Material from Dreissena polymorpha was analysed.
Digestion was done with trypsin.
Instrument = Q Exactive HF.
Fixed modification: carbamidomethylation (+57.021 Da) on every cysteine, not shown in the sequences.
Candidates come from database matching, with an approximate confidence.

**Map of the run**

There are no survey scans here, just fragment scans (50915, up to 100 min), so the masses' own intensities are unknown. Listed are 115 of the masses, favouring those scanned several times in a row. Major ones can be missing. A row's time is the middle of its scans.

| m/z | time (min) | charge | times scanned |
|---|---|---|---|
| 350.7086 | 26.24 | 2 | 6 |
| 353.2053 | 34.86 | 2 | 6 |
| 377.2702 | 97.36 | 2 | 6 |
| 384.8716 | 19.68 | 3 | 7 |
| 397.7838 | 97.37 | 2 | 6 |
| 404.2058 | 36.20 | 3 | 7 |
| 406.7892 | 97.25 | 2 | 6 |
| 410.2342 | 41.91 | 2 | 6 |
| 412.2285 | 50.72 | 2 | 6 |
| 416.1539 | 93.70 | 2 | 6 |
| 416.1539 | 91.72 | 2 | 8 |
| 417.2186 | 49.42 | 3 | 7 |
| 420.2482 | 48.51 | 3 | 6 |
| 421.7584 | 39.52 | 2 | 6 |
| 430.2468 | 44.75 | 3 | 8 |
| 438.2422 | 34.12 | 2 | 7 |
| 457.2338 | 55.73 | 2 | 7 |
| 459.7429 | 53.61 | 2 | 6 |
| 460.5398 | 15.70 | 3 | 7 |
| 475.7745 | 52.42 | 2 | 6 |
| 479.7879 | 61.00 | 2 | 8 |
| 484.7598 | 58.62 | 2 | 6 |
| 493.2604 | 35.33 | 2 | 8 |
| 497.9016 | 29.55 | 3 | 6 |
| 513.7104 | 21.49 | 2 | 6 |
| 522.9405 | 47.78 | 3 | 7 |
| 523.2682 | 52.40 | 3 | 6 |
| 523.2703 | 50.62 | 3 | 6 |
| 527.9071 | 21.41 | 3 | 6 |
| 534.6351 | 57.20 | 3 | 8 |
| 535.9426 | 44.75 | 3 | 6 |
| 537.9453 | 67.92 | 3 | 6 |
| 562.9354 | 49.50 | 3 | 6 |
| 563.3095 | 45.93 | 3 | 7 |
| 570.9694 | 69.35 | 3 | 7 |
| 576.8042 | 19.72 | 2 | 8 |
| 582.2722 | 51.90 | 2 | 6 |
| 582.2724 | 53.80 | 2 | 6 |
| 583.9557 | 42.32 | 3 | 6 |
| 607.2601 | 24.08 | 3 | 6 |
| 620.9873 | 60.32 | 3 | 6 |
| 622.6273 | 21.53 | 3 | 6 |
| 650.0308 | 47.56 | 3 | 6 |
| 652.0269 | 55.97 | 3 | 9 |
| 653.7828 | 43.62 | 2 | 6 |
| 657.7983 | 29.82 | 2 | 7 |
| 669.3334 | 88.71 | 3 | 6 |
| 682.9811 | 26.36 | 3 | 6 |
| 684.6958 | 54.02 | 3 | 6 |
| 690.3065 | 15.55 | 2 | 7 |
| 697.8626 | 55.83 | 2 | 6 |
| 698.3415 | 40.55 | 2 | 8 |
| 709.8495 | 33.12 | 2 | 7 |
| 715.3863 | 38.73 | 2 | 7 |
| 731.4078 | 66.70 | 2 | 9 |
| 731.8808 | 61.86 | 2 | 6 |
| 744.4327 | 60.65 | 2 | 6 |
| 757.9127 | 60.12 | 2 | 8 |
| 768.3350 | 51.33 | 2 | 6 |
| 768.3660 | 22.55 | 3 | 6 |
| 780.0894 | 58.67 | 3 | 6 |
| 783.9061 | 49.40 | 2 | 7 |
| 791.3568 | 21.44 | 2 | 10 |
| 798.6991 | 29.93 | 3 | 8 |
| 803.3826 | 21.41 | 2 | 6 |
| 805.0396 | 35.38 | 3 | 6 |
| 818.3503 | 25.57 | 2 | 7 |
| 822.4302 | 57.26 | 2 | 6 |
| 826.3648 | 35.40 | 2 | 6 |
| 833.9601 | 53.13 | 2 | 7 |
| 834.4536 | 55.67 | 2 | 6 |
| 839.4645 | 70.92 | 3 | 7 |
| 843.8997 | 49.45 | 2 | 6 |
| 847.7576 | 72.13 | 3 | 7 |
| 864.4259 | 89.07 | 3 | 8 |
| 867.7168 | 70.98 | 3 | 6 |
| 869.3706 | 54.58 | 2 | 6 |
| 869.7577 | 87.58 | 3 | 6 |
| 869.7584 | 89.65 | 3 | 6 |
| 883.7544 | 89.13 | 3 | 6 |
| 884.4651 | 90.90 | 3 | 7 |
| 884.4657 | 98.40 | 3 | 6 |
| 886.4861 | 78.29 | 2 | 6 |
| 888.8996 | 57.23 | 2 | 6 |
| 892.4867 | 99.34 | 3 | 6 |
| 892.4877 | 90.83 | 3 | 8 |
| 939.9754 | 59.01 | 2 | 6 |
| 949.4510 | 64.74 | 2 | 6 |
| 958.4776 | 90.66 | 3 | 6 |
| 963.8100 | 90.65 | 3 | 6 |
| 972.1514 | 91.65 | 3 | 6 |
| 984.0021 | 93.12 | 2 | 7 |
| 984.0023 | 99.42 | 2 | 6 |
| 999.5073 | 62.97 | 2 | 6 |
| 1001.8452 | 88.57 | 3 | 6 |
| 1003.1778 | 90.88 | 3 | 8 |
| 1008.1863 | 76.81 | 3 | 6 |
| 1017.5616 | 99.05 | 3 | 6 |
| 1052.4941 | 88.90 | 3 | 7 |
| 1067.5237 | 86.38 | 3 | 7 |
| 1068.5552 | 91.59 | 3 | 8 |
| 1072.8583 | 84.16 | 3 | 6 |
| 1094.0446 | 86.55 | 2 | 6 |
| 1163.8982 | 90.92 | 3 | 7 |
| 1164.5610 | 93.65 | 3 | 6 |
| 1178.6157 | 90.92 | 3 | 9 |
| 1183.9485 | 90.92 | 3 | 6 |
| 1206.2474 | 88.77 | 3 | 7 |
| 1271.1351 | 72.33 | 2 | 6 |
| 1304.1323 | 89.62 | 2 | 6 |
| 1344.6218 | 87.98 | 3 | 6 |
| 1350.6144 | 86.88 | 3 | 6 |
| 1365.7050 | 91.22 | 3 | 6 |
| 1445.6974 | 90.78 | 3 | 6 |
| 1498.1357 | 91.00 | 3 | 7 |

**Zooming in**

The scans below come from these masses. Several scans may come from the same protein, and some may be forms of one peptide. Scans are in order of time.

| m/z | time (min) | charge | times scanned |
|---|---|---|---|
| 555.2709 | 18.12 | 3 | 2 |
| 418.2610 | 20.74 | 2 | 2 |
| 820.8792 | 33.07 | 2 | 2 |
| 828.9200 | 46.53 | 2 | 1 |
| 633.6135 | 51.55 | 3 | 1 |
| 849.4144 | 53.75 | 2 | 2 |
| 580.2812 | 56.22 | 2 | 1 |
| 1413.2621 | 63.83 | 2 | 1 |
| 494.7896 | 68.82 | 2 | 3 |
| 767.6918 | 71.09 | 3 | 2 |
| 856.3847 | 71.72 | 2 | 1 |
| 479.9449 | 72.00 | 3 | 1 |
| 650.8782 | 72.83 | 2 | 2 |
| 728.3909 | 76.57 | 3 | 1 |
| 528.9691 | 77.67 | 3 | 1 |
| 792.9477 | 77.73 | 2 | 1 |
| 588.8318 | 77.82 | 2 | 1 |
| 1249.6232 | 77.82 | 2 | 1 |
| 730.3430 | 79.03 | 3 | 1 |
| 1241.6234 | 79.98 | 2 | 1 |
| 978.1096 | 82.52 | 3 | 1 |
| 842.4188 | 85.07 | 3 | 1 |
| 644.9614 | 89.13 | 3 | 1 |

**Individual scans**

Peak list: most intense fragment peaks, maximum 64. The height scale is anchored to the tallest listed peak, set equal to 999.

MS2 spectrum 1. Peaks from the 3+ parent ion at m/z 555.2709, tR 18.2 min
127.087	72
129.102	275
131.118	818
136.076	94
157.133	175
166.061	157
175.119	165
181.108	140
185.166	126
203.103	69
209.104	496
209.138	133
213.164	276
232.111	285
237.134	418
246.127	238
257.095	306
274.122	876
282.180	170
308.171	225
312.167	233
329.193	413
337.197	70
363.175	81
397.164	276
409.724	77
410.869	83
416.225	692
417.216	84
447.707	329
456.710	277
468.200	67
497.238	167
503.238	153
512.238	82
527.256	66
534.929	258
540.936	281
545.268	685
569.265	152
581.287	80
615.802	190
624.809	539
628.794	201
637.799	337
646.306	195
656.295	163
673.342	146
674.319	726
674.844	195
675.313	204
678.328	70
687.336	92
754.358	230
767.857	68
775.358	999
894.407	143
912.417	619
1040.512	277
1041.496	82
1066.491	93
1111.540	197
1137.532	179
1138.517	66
Match: LCVHAK(carb)HTEESPGR
Posterior probability: 0.60
Competing matches: (carb)-LCVHAKHTEESPGR, 0.10
Protein: SHSP domain-containing protein (DPMN_013538, A0A9D4S2L9), if the peptide is right
Peak identities (best match): 175.119: y1, 181.108: int(HA-CO), 209.104: int(HA), 209.138: int(VH-CO), 237.134: int(VH), 246.127: a2, 274.122: b2, 308.171: int(VHA), 312.167: y3-NH3, 329.193: y3, 397.164: int(CVH), 416.225: y4, 447.707: y8-H2O(2+), 456.710: y8(2+), 468.200: int(CVHA), 527.256: y5-H2O, 545.268: y5, 569.265: y10-NH3(2+), 581.287: b5, 637.799: y11-NH3(2+), 646.306: y11(2+), 656.295: y6-H2O, 687.336: y12-NH3(2+), 775.358: y7, 894.407: y8-H2O, 912.417: y8, 1066.491: y9-NH3, 1137.532: y10-NH3

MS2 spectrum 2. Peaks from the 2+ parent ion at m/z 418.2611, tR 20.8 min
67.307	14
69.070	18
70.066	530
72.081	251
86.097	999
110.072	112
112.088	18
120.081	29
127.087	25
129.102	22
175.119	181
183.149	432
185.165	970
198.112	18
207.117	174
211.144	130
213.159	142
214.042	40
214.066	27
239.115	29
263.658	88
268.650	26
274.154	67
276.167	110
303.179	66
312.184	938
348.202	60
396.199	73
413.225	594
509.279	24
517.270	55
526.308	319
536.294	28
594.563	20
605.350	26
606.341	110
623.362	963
Match: IVPLHTR
Posterior probability: 0.80
Protein: SHSP domain-containing protein (DPMN_013538, A0A9D4S2L9), if the peptide is right
Peak identities: 70.066: imm(P), 72.081: imm(V), 86.097: imm(L/I), 110.072: imm(H), 112.088: imm(R-NH3), 175.119: y1, 183.149: int(PL-CO), 185.165: a2, 211.144: int(PL), 213.159: b2, 239.115: int(HT), 263.658: y4(2+), 276.167: y2, 303.179: y5-H2O(2+), 312.184: y5(2+), 348.202: int(PLH), 396.199: y3-NH3, 413.225: y3, 509.279: y4-NH3, 526.308: y4, 605.350: y5-H2O, 606.341: y5-NH3, 623.362: y5

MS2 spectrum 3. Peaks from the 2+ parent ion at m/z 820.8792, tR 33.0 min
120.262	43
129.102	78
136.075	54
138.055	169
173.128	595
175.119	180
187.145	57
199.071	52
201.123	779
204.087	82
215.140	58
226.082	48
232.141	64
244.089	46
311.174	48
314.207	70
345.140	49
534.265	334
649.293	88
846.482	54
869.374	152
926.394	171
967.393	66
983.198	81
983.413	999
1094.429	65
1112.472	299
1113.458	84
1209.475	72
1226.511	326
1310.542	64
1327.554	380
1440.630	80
Match: TVLTNEGGGYDSNTGR
Posterior probability: 0.99
Protein: C1q domain-containing protein (DPMN_144285, A0A9D4GEL6)
Peak identities: 136.075: imm(Y), 173.128: a2, 175.119: y1, 187.145: int(LT-CO), 201.123: b2, 215.140: int(LT), 232.141: y2, 314.207: b3, 345.140: int(TNE), 534.265: y5, 649.293: y6, 869.374: y8, 926.394: y9, 983.413: y10, 1094.429: y11-H2O, 1112.472: y11, 1209.475: y12-NH3, 1226.511: y12, 1310.542: y13-NH3, 1327.554: y13, 1440.630: y14

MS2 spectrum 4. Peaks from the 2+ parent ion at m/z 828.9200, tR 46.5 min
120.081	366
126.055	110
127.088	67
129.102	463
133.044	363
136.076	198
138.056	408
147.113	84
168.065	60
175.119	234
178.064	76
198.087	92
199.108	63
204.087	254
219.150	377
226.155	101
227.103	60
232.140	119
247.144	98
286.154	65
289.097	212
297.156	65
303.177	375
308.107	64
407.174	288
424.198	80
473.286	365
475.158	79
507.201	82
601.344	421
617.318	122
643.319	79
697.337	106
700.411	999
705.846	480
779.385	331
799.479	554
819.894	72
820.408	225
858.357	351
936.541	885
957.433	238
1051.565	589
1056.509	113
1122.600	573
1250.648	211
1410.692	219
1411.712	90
Match: VFCQADHVVQGIAGR
Posterior probability: 0.75
Peak identities: 120.081: imm(F), 133.044: imm(C(cam)), 175.119: y1, 219.150: a2, 232.140: y2, 247.144: b2, 286.154: y3-NH3, 289.097: int(CQ), 303.177: y3, 308.107: int(FC), 407.174: b3, 473.286: y5, 475.158: int(CQAD), 507.201: int(FCQA), 601.344: y6, 617.318: y12-NH3(2+), 697.337: y13-NH3(2+), 700.411: y7, 705.846: y13(2+), 779.385: y14(2+), 799.479: y8, 820.408: precursor-NH3(2+), 858.357: b7, 936.541: y9, 957.433: b8, 1051.565: y10, 1056.509: b9, 1122.600: y11, 1250.648: y12, 1410.692: y13

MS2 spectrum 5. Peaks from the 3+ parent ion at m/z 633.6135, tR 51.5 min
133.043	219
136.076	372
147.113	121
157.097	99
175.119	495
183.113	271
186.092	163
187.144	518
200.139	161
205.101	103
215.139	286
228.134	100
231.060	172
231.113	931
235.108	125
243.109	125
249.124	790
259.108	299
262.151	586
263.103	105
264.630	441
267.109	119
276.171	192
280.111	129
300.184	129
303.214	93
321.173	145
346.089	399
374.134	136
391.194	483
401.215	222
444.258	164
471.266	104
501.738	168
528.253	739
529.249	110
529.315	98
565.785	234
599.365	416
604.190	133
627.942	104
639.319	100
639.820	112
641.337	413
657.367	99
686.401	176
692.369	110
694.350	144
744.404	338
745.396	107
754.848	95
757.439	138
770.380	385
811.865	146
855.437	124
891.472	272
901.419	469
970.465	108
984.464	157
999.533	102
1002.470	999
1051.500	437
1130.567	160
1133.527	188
Match: EFDDDFKTMELHESR
Posterior probability: 0.99
Protein: SHSP domain-containing protein (DPMN_013538, A0A9D4S2L9)
Peak identities: 175.119: y1, 231.060: int(DD), 235.108: int(FD-CO), 249.124: a2, 259.108: b2-H2O, 262.151: y2, 263.103: int(FD), 264.630: y4(2+), 267.109: int(HE), 276.171: int(FK), 321.173: y5(2+), 346.089: int(DDD), 374.134: b3-H2O, 391.194: y3, 501.738: y8(2+), 528.253: y4, 565.785: y9(2+), 604.190: b5-H2O, 627.942: precursor-NH3(3+), 639.319: y10(2+), 639.820: y10(2+) isotope, 641.337: y5, 770.380: y6, 811.865: y13(2+), 901.419: y7, 984.464: y8-H2O, 1002.470: y8, 1130.567: y9

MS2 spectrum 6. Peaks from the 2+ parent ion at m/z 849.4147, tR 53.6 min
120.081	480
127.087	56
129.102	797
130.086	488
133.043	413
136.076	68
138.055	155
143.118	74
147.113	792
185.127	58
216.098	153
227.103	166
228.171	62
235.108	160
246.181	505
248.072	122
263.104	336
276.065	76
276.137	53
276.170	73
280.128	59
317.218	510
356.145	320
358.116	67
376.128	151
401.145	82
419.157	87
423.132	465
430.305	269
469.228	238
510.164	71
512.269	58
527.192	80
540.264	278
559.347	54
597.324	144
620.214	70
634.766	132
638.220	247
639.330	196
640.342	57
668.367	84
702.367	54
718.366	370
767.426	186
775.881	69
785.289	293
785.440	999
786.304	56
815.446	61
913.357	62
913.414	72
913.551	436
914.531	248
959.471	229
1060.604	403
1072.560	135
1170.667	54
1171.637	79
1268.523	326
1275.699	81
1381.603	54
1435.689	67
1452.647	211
Match: FDCSQFKPEEIAVK
Posterior probability: 0.99
Protein: SHSP domain-containing protein (DPMN_013538, A0A9D4S2L9)
Peak identities: 120.081: imm(F), 129.102: y1-H2O, 130.086: y1-NH3, 133.043: imm(C(cam)), 147.113: y1, 185.127: int(IA), 216.098: int(SQ), 227.103: int(PE), 228.171: y2-H2O, 235.108: a2, 246.181: y2, 248.072: int(CS), 263.104: b2, 276.065: int(DC), 276.137: int(QF), 276.170: int(FK), 317.218: y3, 356.145: int(PEE), 358.116: int(CSQ-H2O), 376.128: int(CSQ), 423.132: b3, 430.305: y4, 469.228: int(PEEI), 510.164: b4, 540.264: int(PEEIA), 559.347: y5, 620.214: b5-H2O, 634.766: b10(2+), 638.220: b5, 639.330: int(PEEIAV), 718.366: y12(2+), 767.426: y7-H2O, 775.881: y13(2+), 785.289: b6, 785.440: y7, 1060.604: y9, 1170.667: y10-H2O, 1171.637: y10-NH3, 1268.523: b10, 1275.699: y11, 1381.603: b11, 1452.647: b12

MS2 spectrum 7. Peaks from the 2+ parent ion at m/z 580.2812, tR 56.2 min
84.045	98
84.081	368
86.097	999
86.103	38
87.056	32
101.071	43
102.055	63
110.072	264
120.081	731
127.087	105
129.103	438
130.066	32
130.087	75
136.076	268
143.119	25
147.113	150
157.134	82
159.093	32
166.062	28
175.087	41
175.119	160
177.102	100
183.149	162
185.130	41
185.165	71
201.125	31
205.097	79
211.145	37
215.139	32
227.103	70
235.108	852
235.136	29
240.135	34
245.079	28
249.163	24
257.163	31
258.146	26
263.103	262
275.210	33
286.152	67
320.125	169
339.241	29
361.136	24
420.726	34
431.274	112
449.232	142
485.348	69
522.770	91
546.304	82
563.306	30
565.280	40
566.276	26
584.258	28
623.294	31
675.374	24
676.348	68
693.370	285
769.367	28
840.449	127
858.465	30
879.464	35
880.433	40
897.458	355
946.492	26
Match: DFGFFDRQK
Posterior probability: 0.99
Protein: SHSP domain-containing protein (DPMN_013538, A0A9D4S2L9)
Peak identities: 84.045: imm(Q-NH3), 84.081: imm(K-NH3), 101.071: imm(Q), 120.081: imm(F), 129.103: y1-H2O, 130.087: y1-NH3, 147.113: y1, 177.102: int(FG-CO), 205.097: int(FG), 235.108: a2, 257.163: y2-H2O, 258.146: y2-NH3, 263.103: b2, 320.125: b3, 420.726: y6(2+), 431.274: y3, 449.232: y7(2+), 522.770: y8(2+), 546.304: y4, 566.276: int(FFDR), 676.348: y5-NH3, 693.370: y5, 840.449: y6, 879.464: y7-H2O, 880.433: y7-NH3, 897.458: y7

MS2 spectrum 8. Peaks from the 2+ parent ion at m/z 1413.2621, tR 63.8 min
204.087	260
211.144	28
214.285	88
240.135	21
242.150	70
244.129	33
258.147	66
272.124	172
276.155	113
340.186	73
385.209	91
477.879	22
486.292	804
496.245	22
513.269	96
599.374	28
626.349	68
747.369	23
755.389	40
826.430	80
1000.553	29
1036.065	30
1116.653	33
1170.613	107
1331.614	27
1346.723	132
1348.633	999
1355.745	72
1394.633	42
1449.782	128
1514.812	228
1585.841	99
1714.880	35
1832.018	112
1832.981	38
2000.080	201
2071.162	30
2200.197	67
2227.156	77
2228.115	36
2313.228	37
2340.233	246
Match: DGVLQIEAPAPHSVSAHKEFLIPIEK
Posterior probability: 0.90
Protein: SHSP domain-containing protein (DPMN_013538, A0A9D4S2L9)
Peak identities: 211.144: int(IP), 240.135: int(APA), 242.150: int(LQ), 244.129: a3, 258.147: y2-H2O, 272.124: b3, 276.155: y2, 340.186: int(PIE), 385.209: b4, 486.292: y4, 496.245: b5-NH3, 513.269: b5, 599.374: y5, 626.349: b6, 755.389: b7, 826.430: b8, 1000.553: y18(2+), 1036.065: y19(2+), 1116.653: y9, 1170.613: b22(2+), 1346.723: y25-H2O(2+), 1355.745: y25(2+), 1832.018: y16, 2000.080: y18, 2071.162: y19, 2200.197: y20, 2227.156: b21, 2313.228: y21, 2340.233: b22

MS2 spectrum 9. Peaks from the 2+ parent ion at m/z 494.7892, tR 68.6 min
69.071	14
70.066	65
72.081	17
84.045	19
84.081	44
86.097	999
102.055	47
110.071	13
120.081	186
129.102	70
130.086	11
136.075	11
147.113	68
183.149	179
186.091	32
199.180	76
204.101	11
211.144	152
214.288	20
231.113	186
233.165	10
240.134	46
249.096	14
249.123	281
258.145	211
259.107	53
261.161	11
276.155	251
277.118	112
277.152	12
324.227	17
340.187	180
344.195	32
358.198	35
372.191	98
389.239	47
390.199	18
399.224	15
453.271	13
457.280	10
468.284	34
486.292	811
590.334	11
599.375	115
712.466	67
Compared with scan 8, this peptide measures about 1836.95 Da lighter. Shared peaks include scan 8's y2, y4 and y5.
Match: EFLIPIEK
Posterior probability: 0.99
Protein: SHSP domain-containing protein (DPMN_013538, A0A9D4S2L9)
Peak identities: 70.066: imm(P), 84.045: imm(E-H2O), 84.081: imm(K-NH3), 86.097: imm(L/I), 102.055: a1, 120.081: imm(F), 129.102: y1-H2O, 130.086: y1-NH3, 147.113: y1, 183.149: int(IP-CO), 211.144: int(IP), 233.165: int(FL-CO), 249.123: a2, 258.145: y2-H2O, 259.107: b2-H2O, 261.161: int(FL), 276.155: y2, 277.118: b2, 324.227: int(LIP), 340.187: int(PIE), 372.191: b3-H2O, 389.239: y3, 390.199: b3, 453.271: int(IPIE), 468.284: y4-H2O, 486.292: y4, 599.375: y5, 712.466: y6

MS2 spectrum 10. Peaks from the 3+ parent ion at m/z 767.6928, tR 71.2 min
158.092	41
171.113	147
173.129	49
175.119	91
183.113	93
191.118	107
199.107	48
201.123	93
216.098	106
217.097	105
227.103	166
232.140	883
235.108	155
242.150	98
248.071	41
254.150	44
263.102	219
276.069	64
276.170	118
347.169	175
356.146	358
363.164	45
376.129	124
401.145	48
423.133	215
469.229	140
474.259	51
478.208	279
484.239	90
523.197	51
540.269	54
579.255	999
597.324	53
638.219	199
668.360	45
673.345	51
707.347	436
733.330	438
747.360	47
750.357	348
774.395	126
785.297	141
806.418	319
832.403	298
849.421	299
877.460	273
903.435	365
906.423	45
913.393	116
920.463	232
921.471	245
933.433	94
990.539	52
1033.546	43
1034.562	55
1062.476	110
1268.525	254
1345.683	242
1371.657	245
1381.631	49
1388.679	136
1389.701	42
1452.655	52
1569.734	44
Against scan 6, the neutral mass is about 603.24 Da heavier. Recurring here: scan 6's b2, b3, b5, b6, b10 and b12. Shifted by that mass: scan 6's y1 to 750.357 (y6 here), y2 to 849.421 (y7 here), y3 to 920.463 (y8 here), y4 to 1033.546 (y9 here), y7 to 1388.679 (y12 here).
Match: FDCSQFKPEEIAVK(carb)TMDGR
Posterior probability: 0.90
Protein: SHSP domain-containing protein (DPMN_013538, A0A9D4S2L9)
Peak identities: 158.092: y1-NH3, 171.113: int(AV), 175.119: y1, 199.107: int(PE-CO), 216.098: int(SQ), 227.103: int(PE), 232.140: y2, 235.108: a2, 248.071: int(CS), 263.102: b2, 276.170: int(FK), 347.169: y3, 356.146: int(PEE), 363.164: int(SQF), 376.129: int(CSQ), 423.133: b3, 469.229: int(PEEI), 478.208: y4, 484.239: int(KPEE), 523.197: int(CSQF), 540.269: int(PEEIA), 579.255: y5, 638.219: b5, 733.330: y6-NH3, 750.357: y6, 785.297: b6, 832.403: y7-NH3, 849.421: y7, 903.435: y8-NH3, 913.393: b7, 920.463: y8, 921.471: y8 isotope, 1033.546: y9, 1268.525: b10, 1371.657: y12-NH3, 1388.679: y12, 1452.655: b12

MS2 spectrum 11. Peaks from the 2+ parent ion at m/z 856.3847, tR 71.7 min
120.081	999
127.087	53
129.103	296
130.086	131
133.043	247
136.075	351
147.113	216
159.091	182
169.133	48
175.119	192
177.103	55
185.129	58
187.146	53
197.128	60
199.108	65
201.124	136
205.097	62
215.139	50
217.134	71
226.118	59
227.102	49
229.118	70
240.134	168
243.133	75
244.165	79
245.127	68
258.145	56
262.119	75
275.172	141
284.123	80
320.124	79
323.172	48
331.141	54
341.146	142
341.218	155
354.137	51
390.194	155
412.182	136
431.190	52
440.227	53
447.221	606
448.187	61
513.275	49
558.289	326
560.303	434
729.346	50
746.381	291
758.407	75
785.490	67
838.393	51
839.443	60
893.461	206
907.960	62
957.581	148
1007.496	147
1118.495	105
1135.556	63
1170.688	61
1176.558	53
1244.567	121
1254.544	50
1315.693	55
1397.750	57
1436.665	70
Match: AGFGDEQNFWLGNEK
Posterior probability: 0.90
Protein: Fibrinogen C-terminal domain-containing protein (DPMN_120384, A0A9D4JSN0)
Peak identities: 120.081: imm(F), 129.103: y1-H2O, 130.086: y1-NH3, 147.113: y1, 159.091: imm(W), 177.103: int(GF-CO), 205.097: int(GF), 258.145: y2-H2O, 262.119: int(NF), 320.124: int(FGD), 390.194: y3, 447.221: y4, 448.187: b5, 560.303: y5, 729.346: y6-NH3, 746.381: y6, 893.461: y7, 1007.496: y8, 1135.556: y9, 1436.665: y12

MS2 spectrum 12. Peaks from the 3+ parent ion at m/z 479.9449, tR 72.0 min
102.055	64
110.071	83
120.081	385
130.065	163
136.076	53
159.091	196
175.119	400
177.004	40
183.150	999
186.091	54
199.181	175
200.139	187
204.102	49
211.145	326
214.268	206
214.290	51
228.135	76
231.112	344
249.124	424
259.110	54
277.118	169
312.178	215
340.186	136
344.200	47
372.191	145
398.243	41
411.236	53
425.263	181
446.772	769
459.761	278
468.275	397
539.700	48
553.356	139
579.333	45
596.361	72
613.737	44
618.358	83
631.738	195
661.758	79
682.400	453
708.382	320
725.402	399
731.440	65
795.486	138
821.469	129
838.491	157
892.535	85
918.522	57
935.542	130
Against scan 9, the neutral mass is about 449.25 Da heavier. Shared peaks include scan 9's b2. Shifted by that mass: scan 9's y1 to 596.361 (y4 here), y2 to 725.402 (y5 here), y3 to 838.491 (y6 here), y4 to 935.542 (y7 here).
Match: EFLIPIEK(carb)LHR
Posterior probability: 0.85
Protein: SHSP domain-containing protein (DPMN_013538, A0A9D4S2L9)
Peak identities: 102.055: a1, 110.071: imm(H), 120.081: imm(F), 175.119: y1, 183.150: int(IP-CO), 211.145: int(IP), 249.124: a2, 259.110: b2-H2O, 277.118: b2, 312.178: y2, 340.186: int(PIE), 372.191: b3-H2O, 411.236: y6-NH3(2+), 425.263: y3, 459.761: y7-NH3(2+), 468.275: y7(2+), 579.333: y4-NH3, 596.361: y4, 708.382: y5-NH3, 725.402: y5, 821.469: y6-NH3, 838.491: y6, 918.522: y7-NH3, 935.542: y7

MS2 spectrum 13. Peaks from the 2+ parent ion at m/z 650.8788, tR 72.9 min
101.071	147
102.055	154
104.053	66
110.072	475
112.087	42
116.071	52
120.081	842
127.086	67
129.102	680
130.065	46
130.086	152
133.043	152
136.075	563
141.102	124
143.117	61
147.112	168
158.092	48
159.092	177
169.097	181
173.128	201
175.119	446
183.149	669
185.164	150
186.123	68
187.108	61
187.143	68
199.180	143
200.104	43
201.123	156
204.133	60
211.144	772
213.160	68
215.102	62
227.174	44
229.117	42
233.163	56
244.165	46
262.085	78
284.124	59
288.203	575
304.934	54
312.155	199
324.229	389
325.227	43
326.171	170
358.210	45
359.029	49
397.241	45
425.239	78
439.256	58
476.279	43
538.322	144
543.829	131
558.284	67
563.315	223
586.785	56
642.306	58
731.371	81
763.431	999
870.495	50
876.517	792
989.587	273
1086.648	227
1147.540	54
Match: VDPLLLSSTLSR
Posterior probability: 0.99
Protein: SHSP domain-containing protein (DPMN_013538, A0A9D4S2L9)
Peak identities: 112.087: imm(R-NH3), 158.092: y1-NH3, 175.119: y1, 187.108: a2, 215.102: b2, 312.155: b3, 324.229: int(PLL), 326.171: int(DPL), 358.210: y3-NH3, 397.241: a4, 425.239: b4, 439.256: int(DPLL), 476.279: y4, 538.322: b5, 543.829: y10(2+), 563.315: y5, 763.431: y7, 876.517: y8, 1086.648: y10

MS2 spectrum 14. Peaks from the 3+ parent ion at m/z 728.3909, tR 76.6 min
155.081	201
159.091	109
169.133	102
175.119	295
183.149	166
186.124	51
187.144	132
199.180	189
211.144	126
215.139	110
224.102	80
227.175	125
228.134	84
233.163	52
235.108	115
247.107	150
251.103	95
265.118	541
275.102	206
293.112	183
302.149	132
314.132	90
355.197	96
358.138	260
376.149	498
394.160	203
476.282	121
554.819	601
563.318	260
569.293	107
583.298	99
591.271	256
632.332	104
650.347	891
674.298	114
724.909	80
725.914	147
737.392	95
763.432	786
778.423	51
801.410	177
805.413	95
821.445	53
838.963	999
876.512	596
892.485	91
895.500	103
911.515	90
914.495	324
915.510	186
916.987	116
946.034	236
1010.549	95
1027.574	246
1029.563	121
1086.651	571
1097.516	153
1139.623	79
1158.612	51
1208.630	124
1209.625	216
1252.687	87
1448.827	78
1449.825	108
Against scan 13, the neutral mass is about 882.41 Da heavier. The peaks in common include that scan's y1, y4, y5, y7, y8 and y10. Shifted by that mass: scan 13's b2 to 1097.516 (b9 here).
Match: EYTLPEKVDPLLLSSTLSR plus a sodium ion in place of a proton (+21.982 Da), site not determined
Posterior probability: 0.90
Protein: SHSP domain-containing protein (DPMN_013538, A0A9D4S2L9)
Peak identities: 175.119: y1, 183.149: int(LP-CO), 187.144: int(TL-CO), 199.180: int(LL-CO), 211.144: int(LP), 215.139: int(TL), 227.175: int(LL), 265.118: a2, 275.102: b2-H2O, 293.112: b2, 355.197: int(PEK), 376.149: b3-H2O, 394.160: b3, 476.282: y4, 563.318: y5, 591.271: int(PEKVD(na)), 632.332: y6-H2O, 650.347: y6, 725.914: y13(2+), 763.432: y7, 838.963: y15(2+), 876.512: y8, 895.500: y16(2+), 946.034: y17(2+), 1027.574: y18(2+), 1086.651: y10, 1097.516: b9

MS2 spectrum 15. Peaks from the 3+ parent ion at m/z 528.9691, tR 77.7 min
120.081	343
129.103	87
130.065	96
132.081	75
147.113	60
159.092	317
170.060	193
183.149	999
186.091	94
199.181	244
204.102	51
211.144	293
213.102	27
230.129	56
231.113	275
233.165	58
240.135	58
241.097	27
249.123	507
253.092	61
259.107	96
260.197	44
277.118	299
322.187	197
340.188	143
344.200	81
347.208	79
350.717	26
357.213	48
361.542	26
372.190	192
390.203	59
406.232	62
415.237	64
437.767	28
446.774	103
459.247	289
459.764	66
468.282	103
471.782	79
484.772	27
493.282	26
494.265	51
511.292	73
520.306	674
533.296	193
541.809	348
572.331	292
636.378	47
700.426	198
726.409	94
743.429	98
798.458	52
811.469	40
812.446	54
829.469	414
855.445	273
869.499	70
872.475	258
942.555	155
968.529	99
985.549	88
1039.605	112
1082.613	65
Match: no confident match

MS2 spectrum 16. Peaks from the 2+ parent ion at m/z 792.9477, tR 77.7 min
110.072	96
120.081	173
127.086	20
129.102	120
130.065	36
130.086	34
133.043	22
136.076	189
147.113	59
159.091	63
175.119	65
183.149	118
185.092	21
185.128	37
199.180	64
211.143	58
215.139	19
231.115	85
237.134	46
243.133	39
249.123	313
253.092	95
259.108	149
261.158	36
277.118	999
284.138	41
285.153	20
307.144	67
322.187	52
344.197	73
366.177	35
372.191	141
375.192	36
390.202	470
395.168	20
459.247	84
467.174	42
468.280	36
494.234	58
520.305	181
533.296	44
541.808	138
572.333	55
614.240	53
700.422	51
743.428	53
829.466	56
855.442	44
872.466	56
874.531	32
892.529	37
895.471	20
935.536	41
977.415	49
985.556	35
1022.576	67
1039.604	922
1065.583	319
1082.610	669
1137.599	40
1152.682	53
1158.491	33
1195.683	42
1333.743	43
Against scan 12, the neutral mass is about 147.07 Da heavier. The peaks in common include that scan's b2. Shifted by that mass: that scan's y1 to 322.187 (y2 here), y2 to 459.247 (y3 here), y3 to 572.333 (y4 here), y4 to 743.428 (y5 here), y5 to 872.466 (y6 here).
Match: EFLIPIEK(carb)LHRF
Posterior probability: 0.90
Protein: SHSP domain-containing protein (DPMN_013538, A0A9D4S2L9)
Peak identities: 110.072: imm(H), 120.081: imm(F), 183.149: int(IP-CO), 211.143: int(IP), 215.139: int(IE-CO), 243.133: int(IE), 249.123: a2, 259.108: b2-H2O, 261.158: int(FL), 277.118: b2, 322.187: y2, 372.191: b3-H2O, 390.202: b3, 459.247: y3, 533.296: y8-NH3(2+), 541.808: y8(2+), 572.333: y4, 743.428: y5, 855.442: y6-NH3, 872.466: y6, 985.556: y7, 1065.583: y8-NH3, 1082.610: y8, 1195.683: y9

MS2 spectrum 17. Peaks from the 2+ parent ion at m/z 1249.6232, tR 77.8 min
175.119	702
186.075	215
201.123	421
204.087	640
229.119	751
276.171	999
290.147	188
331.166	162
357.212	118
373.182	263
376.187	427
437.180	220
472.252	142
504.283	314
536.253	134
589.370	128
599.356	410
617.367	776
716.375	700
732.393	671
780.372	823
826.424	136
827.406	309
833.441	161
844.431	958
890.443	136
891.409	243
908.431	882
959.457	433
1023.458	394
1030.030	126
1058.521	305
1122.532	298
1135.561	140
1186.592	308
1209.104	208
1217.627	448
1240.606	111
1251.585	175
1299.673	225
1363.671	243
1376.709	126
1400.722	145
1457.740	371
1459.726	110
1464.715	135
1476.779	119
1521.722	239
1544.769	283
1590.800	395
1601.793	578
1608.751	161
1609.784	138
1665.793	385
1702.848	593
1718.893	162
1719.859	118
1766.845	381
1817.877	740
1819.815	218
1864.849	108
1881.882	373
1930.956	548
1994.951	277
Match: DLFKLDTGSGTLQVDQPFVM(ox)DR
Posterior probability: 0.90
Protein: SHSP domain-containing protein (DPMN_013538, A0A9D4S2L9)
Peak identities: 175.119: y1, 201.123: a2, 229.119: b2, 276.171: int(FK), 290.147: y2, 357.212: int(KLD), 373.182: y3-CH4SO, 376.187: b3, 437.180: y3, 472.252: y4-CH4SO, 504.283: b4, 536.253: y4, 589.370: a5, 599.356: b5-H2O, 617.367: b5, 716.375: y6-CH4SO, 732.393: b6, 780.372: y6, 833.441: b7, 844.431: y7-CH4SO, 891.409: y7-NH3, 908.431: y7, 959.457: y8-CH4SO, 1023.458: y8, 1122.532: y9, 1135.561: b11, 1186.592: y10-CH4SO, 1240.606: precursor-H2O(2+), 1299.673: y11-CH4SO, 1363.671: y11, 1376.709: b13, 1400.722: y12-CH4SO, 1457.740: y13-CH4SO, 1464.715: y12, 1544.769: y14-CH4SO, 1590.800: b15, 1601.793: y15-CH4SO, 1665.793: y15, 1702.848: y16-CH4SO, 1766.845: y16, 1817.877: y17-CH4SO, 1864.849: y17-NH3, 1881.882: y17, 1930.956: y18-CH4SO, 1994.951: y18

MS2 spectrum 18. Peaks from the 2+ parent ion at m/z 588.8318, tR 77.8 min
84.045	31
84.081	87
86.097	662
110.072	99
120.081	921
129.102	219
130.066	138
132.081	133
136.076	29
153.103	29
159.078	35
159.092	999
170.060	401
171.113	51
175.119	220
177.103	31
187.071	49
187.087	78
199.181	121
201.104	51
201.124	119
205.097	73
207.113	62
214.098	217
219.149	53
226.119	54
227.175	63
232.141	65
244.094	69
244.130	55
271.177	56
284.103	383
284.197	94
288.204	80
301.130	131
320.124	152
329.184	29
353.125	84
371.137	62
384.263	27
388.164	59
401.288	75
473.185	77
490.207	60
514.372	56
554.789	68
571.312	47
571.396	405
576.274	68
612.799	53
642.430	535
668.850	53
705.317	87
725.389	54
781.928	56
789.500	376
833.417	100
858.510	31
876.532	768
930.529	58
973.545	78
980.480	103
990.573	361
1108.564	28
Match: WNSFAGLLIR
Posterior probability: 0.99
Protein: C1q domain-containing protein (DPMN_144285, A0A9D4GEL6)
Peak identities: 86.097: imm(L/I), 120.081: imm(F), 159.092: imm(W), 171.113: int(GL), 175.119: y1, 199.181: int(LL-CO), 227.175: int(LL), 271.177: y2-NH3, 284.103: b2-NH3, 284.197: int(GLL), 288.204: y2, 301.130: b2, 371.137: b3-NH3, 384.263: y3-NH3, 388.164: b3, 401.288: y3, 514.372: y4, 571.396: y5, 642.430: y6, 789.500: y7, 876.532: y8, 973.545: y9-NH3, 990.573: y9

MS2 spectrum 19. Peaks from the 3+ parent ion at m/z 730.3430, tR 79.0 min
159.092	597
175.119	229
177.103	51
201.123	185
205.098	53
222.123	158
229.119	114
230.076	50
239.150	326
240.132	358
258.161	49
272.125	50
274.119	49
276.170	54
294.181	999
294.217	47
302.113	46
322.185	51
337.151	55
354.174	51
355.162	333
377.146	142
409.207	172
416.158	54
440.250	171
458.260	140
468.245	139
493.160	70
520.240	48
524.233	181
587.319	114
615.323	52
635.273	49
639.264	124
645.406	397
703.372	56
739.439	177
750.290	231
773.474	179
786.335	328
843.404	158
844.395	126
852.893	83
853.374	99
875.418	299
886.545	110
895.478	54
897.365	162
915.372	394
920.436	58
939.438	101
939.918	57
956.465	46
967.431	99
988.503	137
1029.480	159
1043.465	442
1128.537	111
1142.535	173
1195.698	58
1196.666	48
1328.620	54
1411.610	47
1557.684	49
Match: QKDLFNDWVKEFDDDFK
Posterior probability: 0.99
Protein: SHSP domain-containing protein (DPMN_013538, A0A9D4S2L9)
Peak identities: 159.092: imm(W), 201.123: int(DL-CO), 229.119: int(DL), 230.076: int(ND), 239.150: b2-H2O, 240.132: b2-NH3, 274.119: int(DW-CO), 276.170: y2-H2O, 294.181: y2, 302.113: int(DW), 354.174: b3-H2O, 355.162: b3-NH3, 377.146: int(FND), 409.207: y3, 416.158: int(NDW), 468.245: b4-NH3, 493.160: int(FDDD), 520.240: int(KEFD), 524.233: y4, 639.264: y5, 786.335: y6, 843.404: b7-H2O, 897.365: y7-H2O, 915.372: y7, 939.918: b15-NH3(2+), 1029.480: b8-H2O, 1043.465: y8, 1128.537: b9-H2O, 1142.535: y9, 1328.620: y10, 1557.684: y12

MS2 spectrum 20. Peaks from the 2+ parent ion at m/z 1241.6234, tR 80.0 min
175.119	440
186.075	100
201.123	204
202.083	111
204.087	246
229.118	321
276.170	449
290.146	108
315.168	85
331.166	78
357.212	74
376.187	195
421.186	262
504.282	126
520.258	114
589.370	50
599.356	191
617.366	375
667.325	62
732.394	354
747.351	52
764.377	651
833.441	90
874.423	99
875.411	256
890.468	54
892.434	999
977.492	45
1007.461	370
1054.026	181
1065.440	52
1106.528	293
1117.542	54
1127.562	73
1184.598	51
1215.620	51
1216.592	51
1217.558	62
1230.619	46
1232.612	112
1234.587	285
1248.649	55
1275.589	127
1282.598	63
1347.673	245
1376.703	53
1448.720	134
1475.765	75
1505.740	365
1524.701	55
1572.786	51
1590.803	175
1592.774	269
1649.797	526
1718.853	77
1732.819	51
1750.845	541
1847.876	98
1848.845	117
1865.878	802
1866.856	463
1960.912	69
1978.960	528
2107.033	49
Relative to scan 17, this peptide measures about 16.00 Da lighter. Shared peaks include that scan's b4, b5, b6, b7, b13, b15, y1 and y2. Shifted by that mass: scan 17's y3 to 421.186, y4 to 520.258, y6 to 764.377, y7 to 892.434, y8 to 1007.461.
Match: DLFKLDTGSGTLQVDQPFVMDR
Posterior probability: 0.99
Protein: SHSP domain-containing protein (DPMN_013538, A0A9D4S2L9)
Peak identities: 175.119: y1, 201.123: a2, 202.083: int(GSG), 229.118: b2, 276.170: int(FK), 290.146: y2, 357.212: int(KLD), 376.187: b3, 421.186: y3, 504.282: b4, 520.258: y4, 589.370: a5, 599.356: b5-H2O, 617.366: b5, 667.325: y5, 732.394: b6, 747.351: y6-NH3, 764.377: y6, 833.441: b7, 874.423: y7-H2O, 875.411: y7-NH3, 890.468: b8, 892.434: y7, 977.492: b9, 1007.461: y8, 1054.026: y19(2+), 1106.528: y9, 1127.562: y20(2+), 1217.558: y10-NH3, 1232.612: precursor-H2O(2+), 1234.587: y10, 1248.649: b12, 1347.673: y11, 1376.703: b13, 1448.720: y12, 1475.765: b14, 1505.740: y13, 1572.786: b15-H2O, 1590.803: b15, 1592.774: y14, 1649.797: y15, 1718.853: b16, 1732.819: y16-H2O, 1750.845: y16, 1848.845: y17-NH3, 1865.878: y17, 1978.960: y18, 2107.033: y19

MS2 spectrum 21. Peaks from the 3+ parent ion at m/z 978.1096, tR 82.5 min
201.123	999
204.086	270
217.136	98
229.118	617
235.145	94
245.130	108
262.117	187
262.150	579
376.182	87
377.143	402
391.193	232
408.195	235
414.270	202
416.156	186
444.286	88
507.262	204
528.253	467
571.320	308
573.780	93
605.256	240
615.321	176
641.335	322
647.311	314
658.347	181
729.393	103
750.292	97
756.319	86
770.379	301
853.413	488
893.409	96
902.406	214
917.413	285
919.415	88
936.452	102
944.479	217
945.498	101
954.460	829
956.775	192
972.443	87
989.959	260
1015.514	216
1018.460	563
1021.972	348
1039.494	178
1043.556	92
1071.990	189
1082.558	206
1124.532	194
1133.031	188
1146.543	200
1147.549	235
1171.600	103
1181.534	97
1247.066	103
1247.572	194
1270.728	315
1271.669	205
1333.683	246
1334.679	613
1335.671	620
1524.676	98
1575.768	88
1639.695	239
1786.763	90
Against scan 5, the neutral mass is about 1033.49 Da heavier. Shared peaks include that scan's y2, y3, y4, y5 and y6.
Match: DLFNDWVKEFDDDFKTM(ox)ELHESR
Posterior probability: 0.99
Protein: SHSP domain-containing protein (DPMN_013538, A0A9D4S2L9)
Peak identities: 201.123: a2, 229.118: b2, 262.117: int(FN), 262.150: y2, 376.182: b3, 377.143: int(FND), 391.193: y3, 416.156: int(NDW), 528.253: y4, 573.780: y9(2+), 605.256: b5, 615.321: y10-CH4SO(2+), 641.335: y5, 647.311: y10(2+), 770.379: y6, 853.413: y7-CH4SO, 893.409: y14(2+), 917.413: y7, 954.460: y8-CH4SO, 956.775: precursor-CH4SO(3+), 972.443: precursor-NH3(3+), 989.959: y16-CH4SO(2+), 1018.460: y8, 1021.972: y16(2+), 1082.558: y9-CH4SO, 1146.543: y9, 1147.549: b9, 1524.676: b12, 1639.695: b13, 1786.763: b14

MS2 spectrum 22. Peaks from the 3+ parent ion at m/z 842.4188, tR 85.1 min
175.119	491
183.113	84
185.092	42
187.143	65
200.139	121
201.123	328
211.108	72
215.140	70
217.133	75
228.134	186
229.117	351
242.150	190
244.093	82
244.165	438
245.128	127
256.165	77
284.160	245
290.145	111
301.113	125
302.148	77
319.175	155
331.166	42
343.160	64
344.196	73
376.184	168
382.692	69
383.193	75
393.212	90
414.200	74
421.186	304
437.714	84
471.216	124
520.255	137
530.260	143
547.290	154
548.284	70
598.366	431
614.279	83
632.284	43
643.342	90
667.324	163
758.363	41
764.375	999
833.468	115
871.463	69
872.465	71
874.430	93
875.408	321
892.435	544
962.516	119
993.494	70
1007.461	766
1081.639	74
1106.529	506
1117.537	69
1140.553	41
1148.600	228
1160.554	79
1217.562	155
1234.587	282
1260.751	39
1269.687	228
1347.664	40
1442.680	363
Relative to scan 20, the neutral mass is about 43.00 Da heavier. Recurring here: that scan's y4, y5, y6, y7, y8, y9, y10 and y11. Moved by the same mass: that scan's b4 to 547.290.
Match: DLFK(carb)LDTGSGTLQVDQPFVMDR
Posterior probability: 0.90
Protein: SHSP domain-containing protein (DPMN_013538, A0A9D4S2L9)
Peak identities: 175.119: y1, 187.143: int(TL-CO), 200.139: int(QV-CO), 201.123: a2, 211.108: b2-H2O, 215.140: int(TL), 217.133: int(PF-CO), 228.134: int(QV), 229.117: b2, 242.150: int(LQ), 244.093: int(DQ), 245.128: int(PF), 290.145: y2, 319.175: int(FK(carb)), 343.160: int(QVD), 344.196: int(PFV), 376.184: b3, 382.692: y6(2+), 421.186: y3, 437.714: y7-H2O(2+), 471.216: int(QVDQ), 520.255: y4, 530.260: b4-NH3, 547.290: b4, 643.342: b5-NH3, 667.324: y5, 758.363: b6-NH3, 764.375: y6, 874.430: y7-H2O, 875.408: y7-NH3, 892.435: y7, 1007.461: y8, 1106.529: y9, 1140.553: y20-NH3(2+), 1160.554: b11-H2O, 1217.562: y10-NH3, 1234.587: y10, 1347.664: y11

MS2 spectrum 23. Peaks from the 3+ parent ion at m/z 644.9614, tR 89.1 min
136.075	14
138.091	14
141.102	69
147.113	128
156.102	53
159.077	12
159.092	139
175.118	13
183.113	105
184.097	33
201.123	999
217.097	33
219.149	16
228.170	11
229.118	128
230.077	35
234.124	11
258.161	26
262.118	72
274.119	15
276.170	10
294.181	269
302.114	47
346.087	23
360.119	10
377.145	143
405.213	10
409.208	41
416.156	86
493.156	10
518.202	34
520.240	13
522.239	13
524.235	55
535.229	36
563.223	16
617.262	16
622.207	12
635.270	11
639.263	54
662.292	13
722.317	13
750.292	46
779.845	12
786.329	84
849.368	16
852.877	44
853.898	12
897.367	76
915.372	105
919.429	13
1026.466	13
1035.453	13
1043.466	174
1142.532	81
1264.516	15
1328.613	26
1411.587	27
Relative to scan 19, the neutral mass is about 256.14 Da lighter. Recurring here: scan 19's y3, y4, y5, y6, y7, y8, y9 and y10.
Match: DLFNDWVKEFDDDFK
Posterior probability: 0.99
Protein: SHSP domain-containing protein (DPMN_013538, A0A9D4S2L9)
Peak identities: 147.113: y1, 159.092: imm(W), 201.123: a2, 228.170: int(VK), 229.118: b2, 230.077: int(ND), 234.124: int(FN-CO), 262.118: int(FN), 274.119: int(DW-CO), 276.170: y2-H2O, 294.181: y2, 302.114: int(DW), 346.087: int(DDD), 377.145: int(FND), 405.213: int(KEF), 409.208: y3, 416.156: int(NDW), 493.156: int(FDDD), 520.240: int(KEFD), 522.239: y8(2+), 524.235: y4, 563.223: int(FNDW), 639.263: y5, 722.317: y11(2+), 786.329: y6, 852.877: y13(2+), 897.367: y7-H2O, 915.372: y7, 1043.466: y8, 1142.532: y9, 1328.613: y10

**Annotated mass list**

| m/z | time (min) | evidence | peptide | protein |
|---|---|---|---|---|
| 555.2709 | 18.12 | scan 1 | LCVHAK(carb)HTEESPGR (uncertain) | SHSP domain-containing protein (A0A9D4S2L9), if the peptide is right |
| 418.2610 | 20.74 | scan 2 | IVPLHTR (uncertain) | SHSP domain-containing protein (A0A9D4S2L9), if the peptide is right |
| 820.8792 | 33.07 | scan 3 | TVLTNEGGGYDSNTGR | C1q domain-containing protein (A0A9D4GEL6) |
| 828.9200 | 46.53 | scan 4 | VFCQADHVVQGIAGR (uncertain) | - |
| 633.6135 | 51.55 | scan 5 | EFDDDFKTMELHESR | SHSP domain-containing protein (A0A9D4S2L9) |
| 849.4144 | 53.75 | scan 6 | FDCSQFKPEEIAVK | SHSP domain-containing protein (A0A9D4S2L9) |
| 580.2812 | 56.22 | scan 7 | DFGFFDRQK | SHSP domain-containing protein (A0A9D4S2L9) |
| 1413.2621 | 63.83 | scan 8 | DGVLQIEAPAPHSVSAHKEFLIPIEK | SHSP domain-containing protein (A0A9D4S2L9) |
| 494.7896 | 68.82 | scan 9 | EFLIPIEK | SHSP domain-containing protein (A0A9D4S2L9) |
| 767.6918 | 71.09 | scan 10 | FDCSQFKPEEIAVK(carb)TMDGR | SHSP domain-containing protein (A0A9D4S2L9) |
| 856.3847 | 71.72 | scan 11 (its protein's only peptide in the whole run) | AGFGDEQNFWLGNEK | Fibrinogen C-terminal domain-containing protein (A0A9D4JSN0) (rests on one peptide) |
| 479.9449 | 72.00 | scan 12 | EFLIPIEK(carb)LHR | SHSP domain-containing protein (A0A9D4S2L9) |
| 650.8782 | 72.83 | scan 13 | VDPLLLSSTLSR | SHSP domain-containing protein (A0A9D4S2L9) |
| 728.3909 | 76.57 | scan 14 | EYTLPEKVDPLLLSSTLSR, carrying a sodium ion in place of a proton (+21.982 Da) at an undetermined site | SHSP domain-containing protein (A0A9D4S2L9) |
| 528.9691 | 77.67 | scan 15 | unknown | - |
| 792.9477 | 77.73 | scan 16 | EFLIPIEK(carb)LHRF | SHSP domain-containing protein (A0A9D4S2L9) |
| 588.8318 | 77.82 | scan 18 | WNSFAGLLIR | C1q domain-containing protein (A0A9D4GEL6) |
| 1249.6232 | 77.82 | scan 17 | DLFKLDTGSGTLQVDQPFVM(ox)DR | SHSP domain-containing protein (A0A9D4S2L9) |
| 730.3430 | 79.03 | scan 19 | QKDLFNDWVKEFDDDFK | SHSP domain-containing protein (A0A9D4S2L9) |
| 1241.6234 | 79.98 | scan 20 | DLFKLDTGSGTLQVDQPFVMDR | SHSP domain-containing protein (A0A9D4S2L9) |
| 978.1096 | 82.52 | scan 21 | DLFNDWVKEFDDDFKTM(ox)ELHESR | SHSP domain-containing protein (A0A9D4S2L9) |
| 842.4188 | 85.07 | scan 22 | DLFK(carb)LDTGSGTLQVDQPFVMDR | SHSP domain-containing protein (A0A9D4S2L9) |
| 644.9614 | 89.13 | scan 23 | DLFNDWVKEFDDDFK | SHSP domain-containing protein (A0A9D4S2L9) |

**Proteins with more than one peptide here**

- Scans 3 and 18: 2 peptides of C1q domain-containing protein (DPMN_144285, A0A9D4GEL6). These scans cover residues 23-38 and 121-130 of its 131 residues.
- Scans 5, 6, 7, 8, 9, 10, 12, 13, 14, 16, 17, 19, 20, 21, 22 and 23: 14 peptides of SHSP domain-containing protein (DPMN_013538, A0A9D4S2L9). These scans cover residues 12-43, 56-77, 87-105 and 128-176 of its 176 residues. Scans 1 and 2 may belong here too.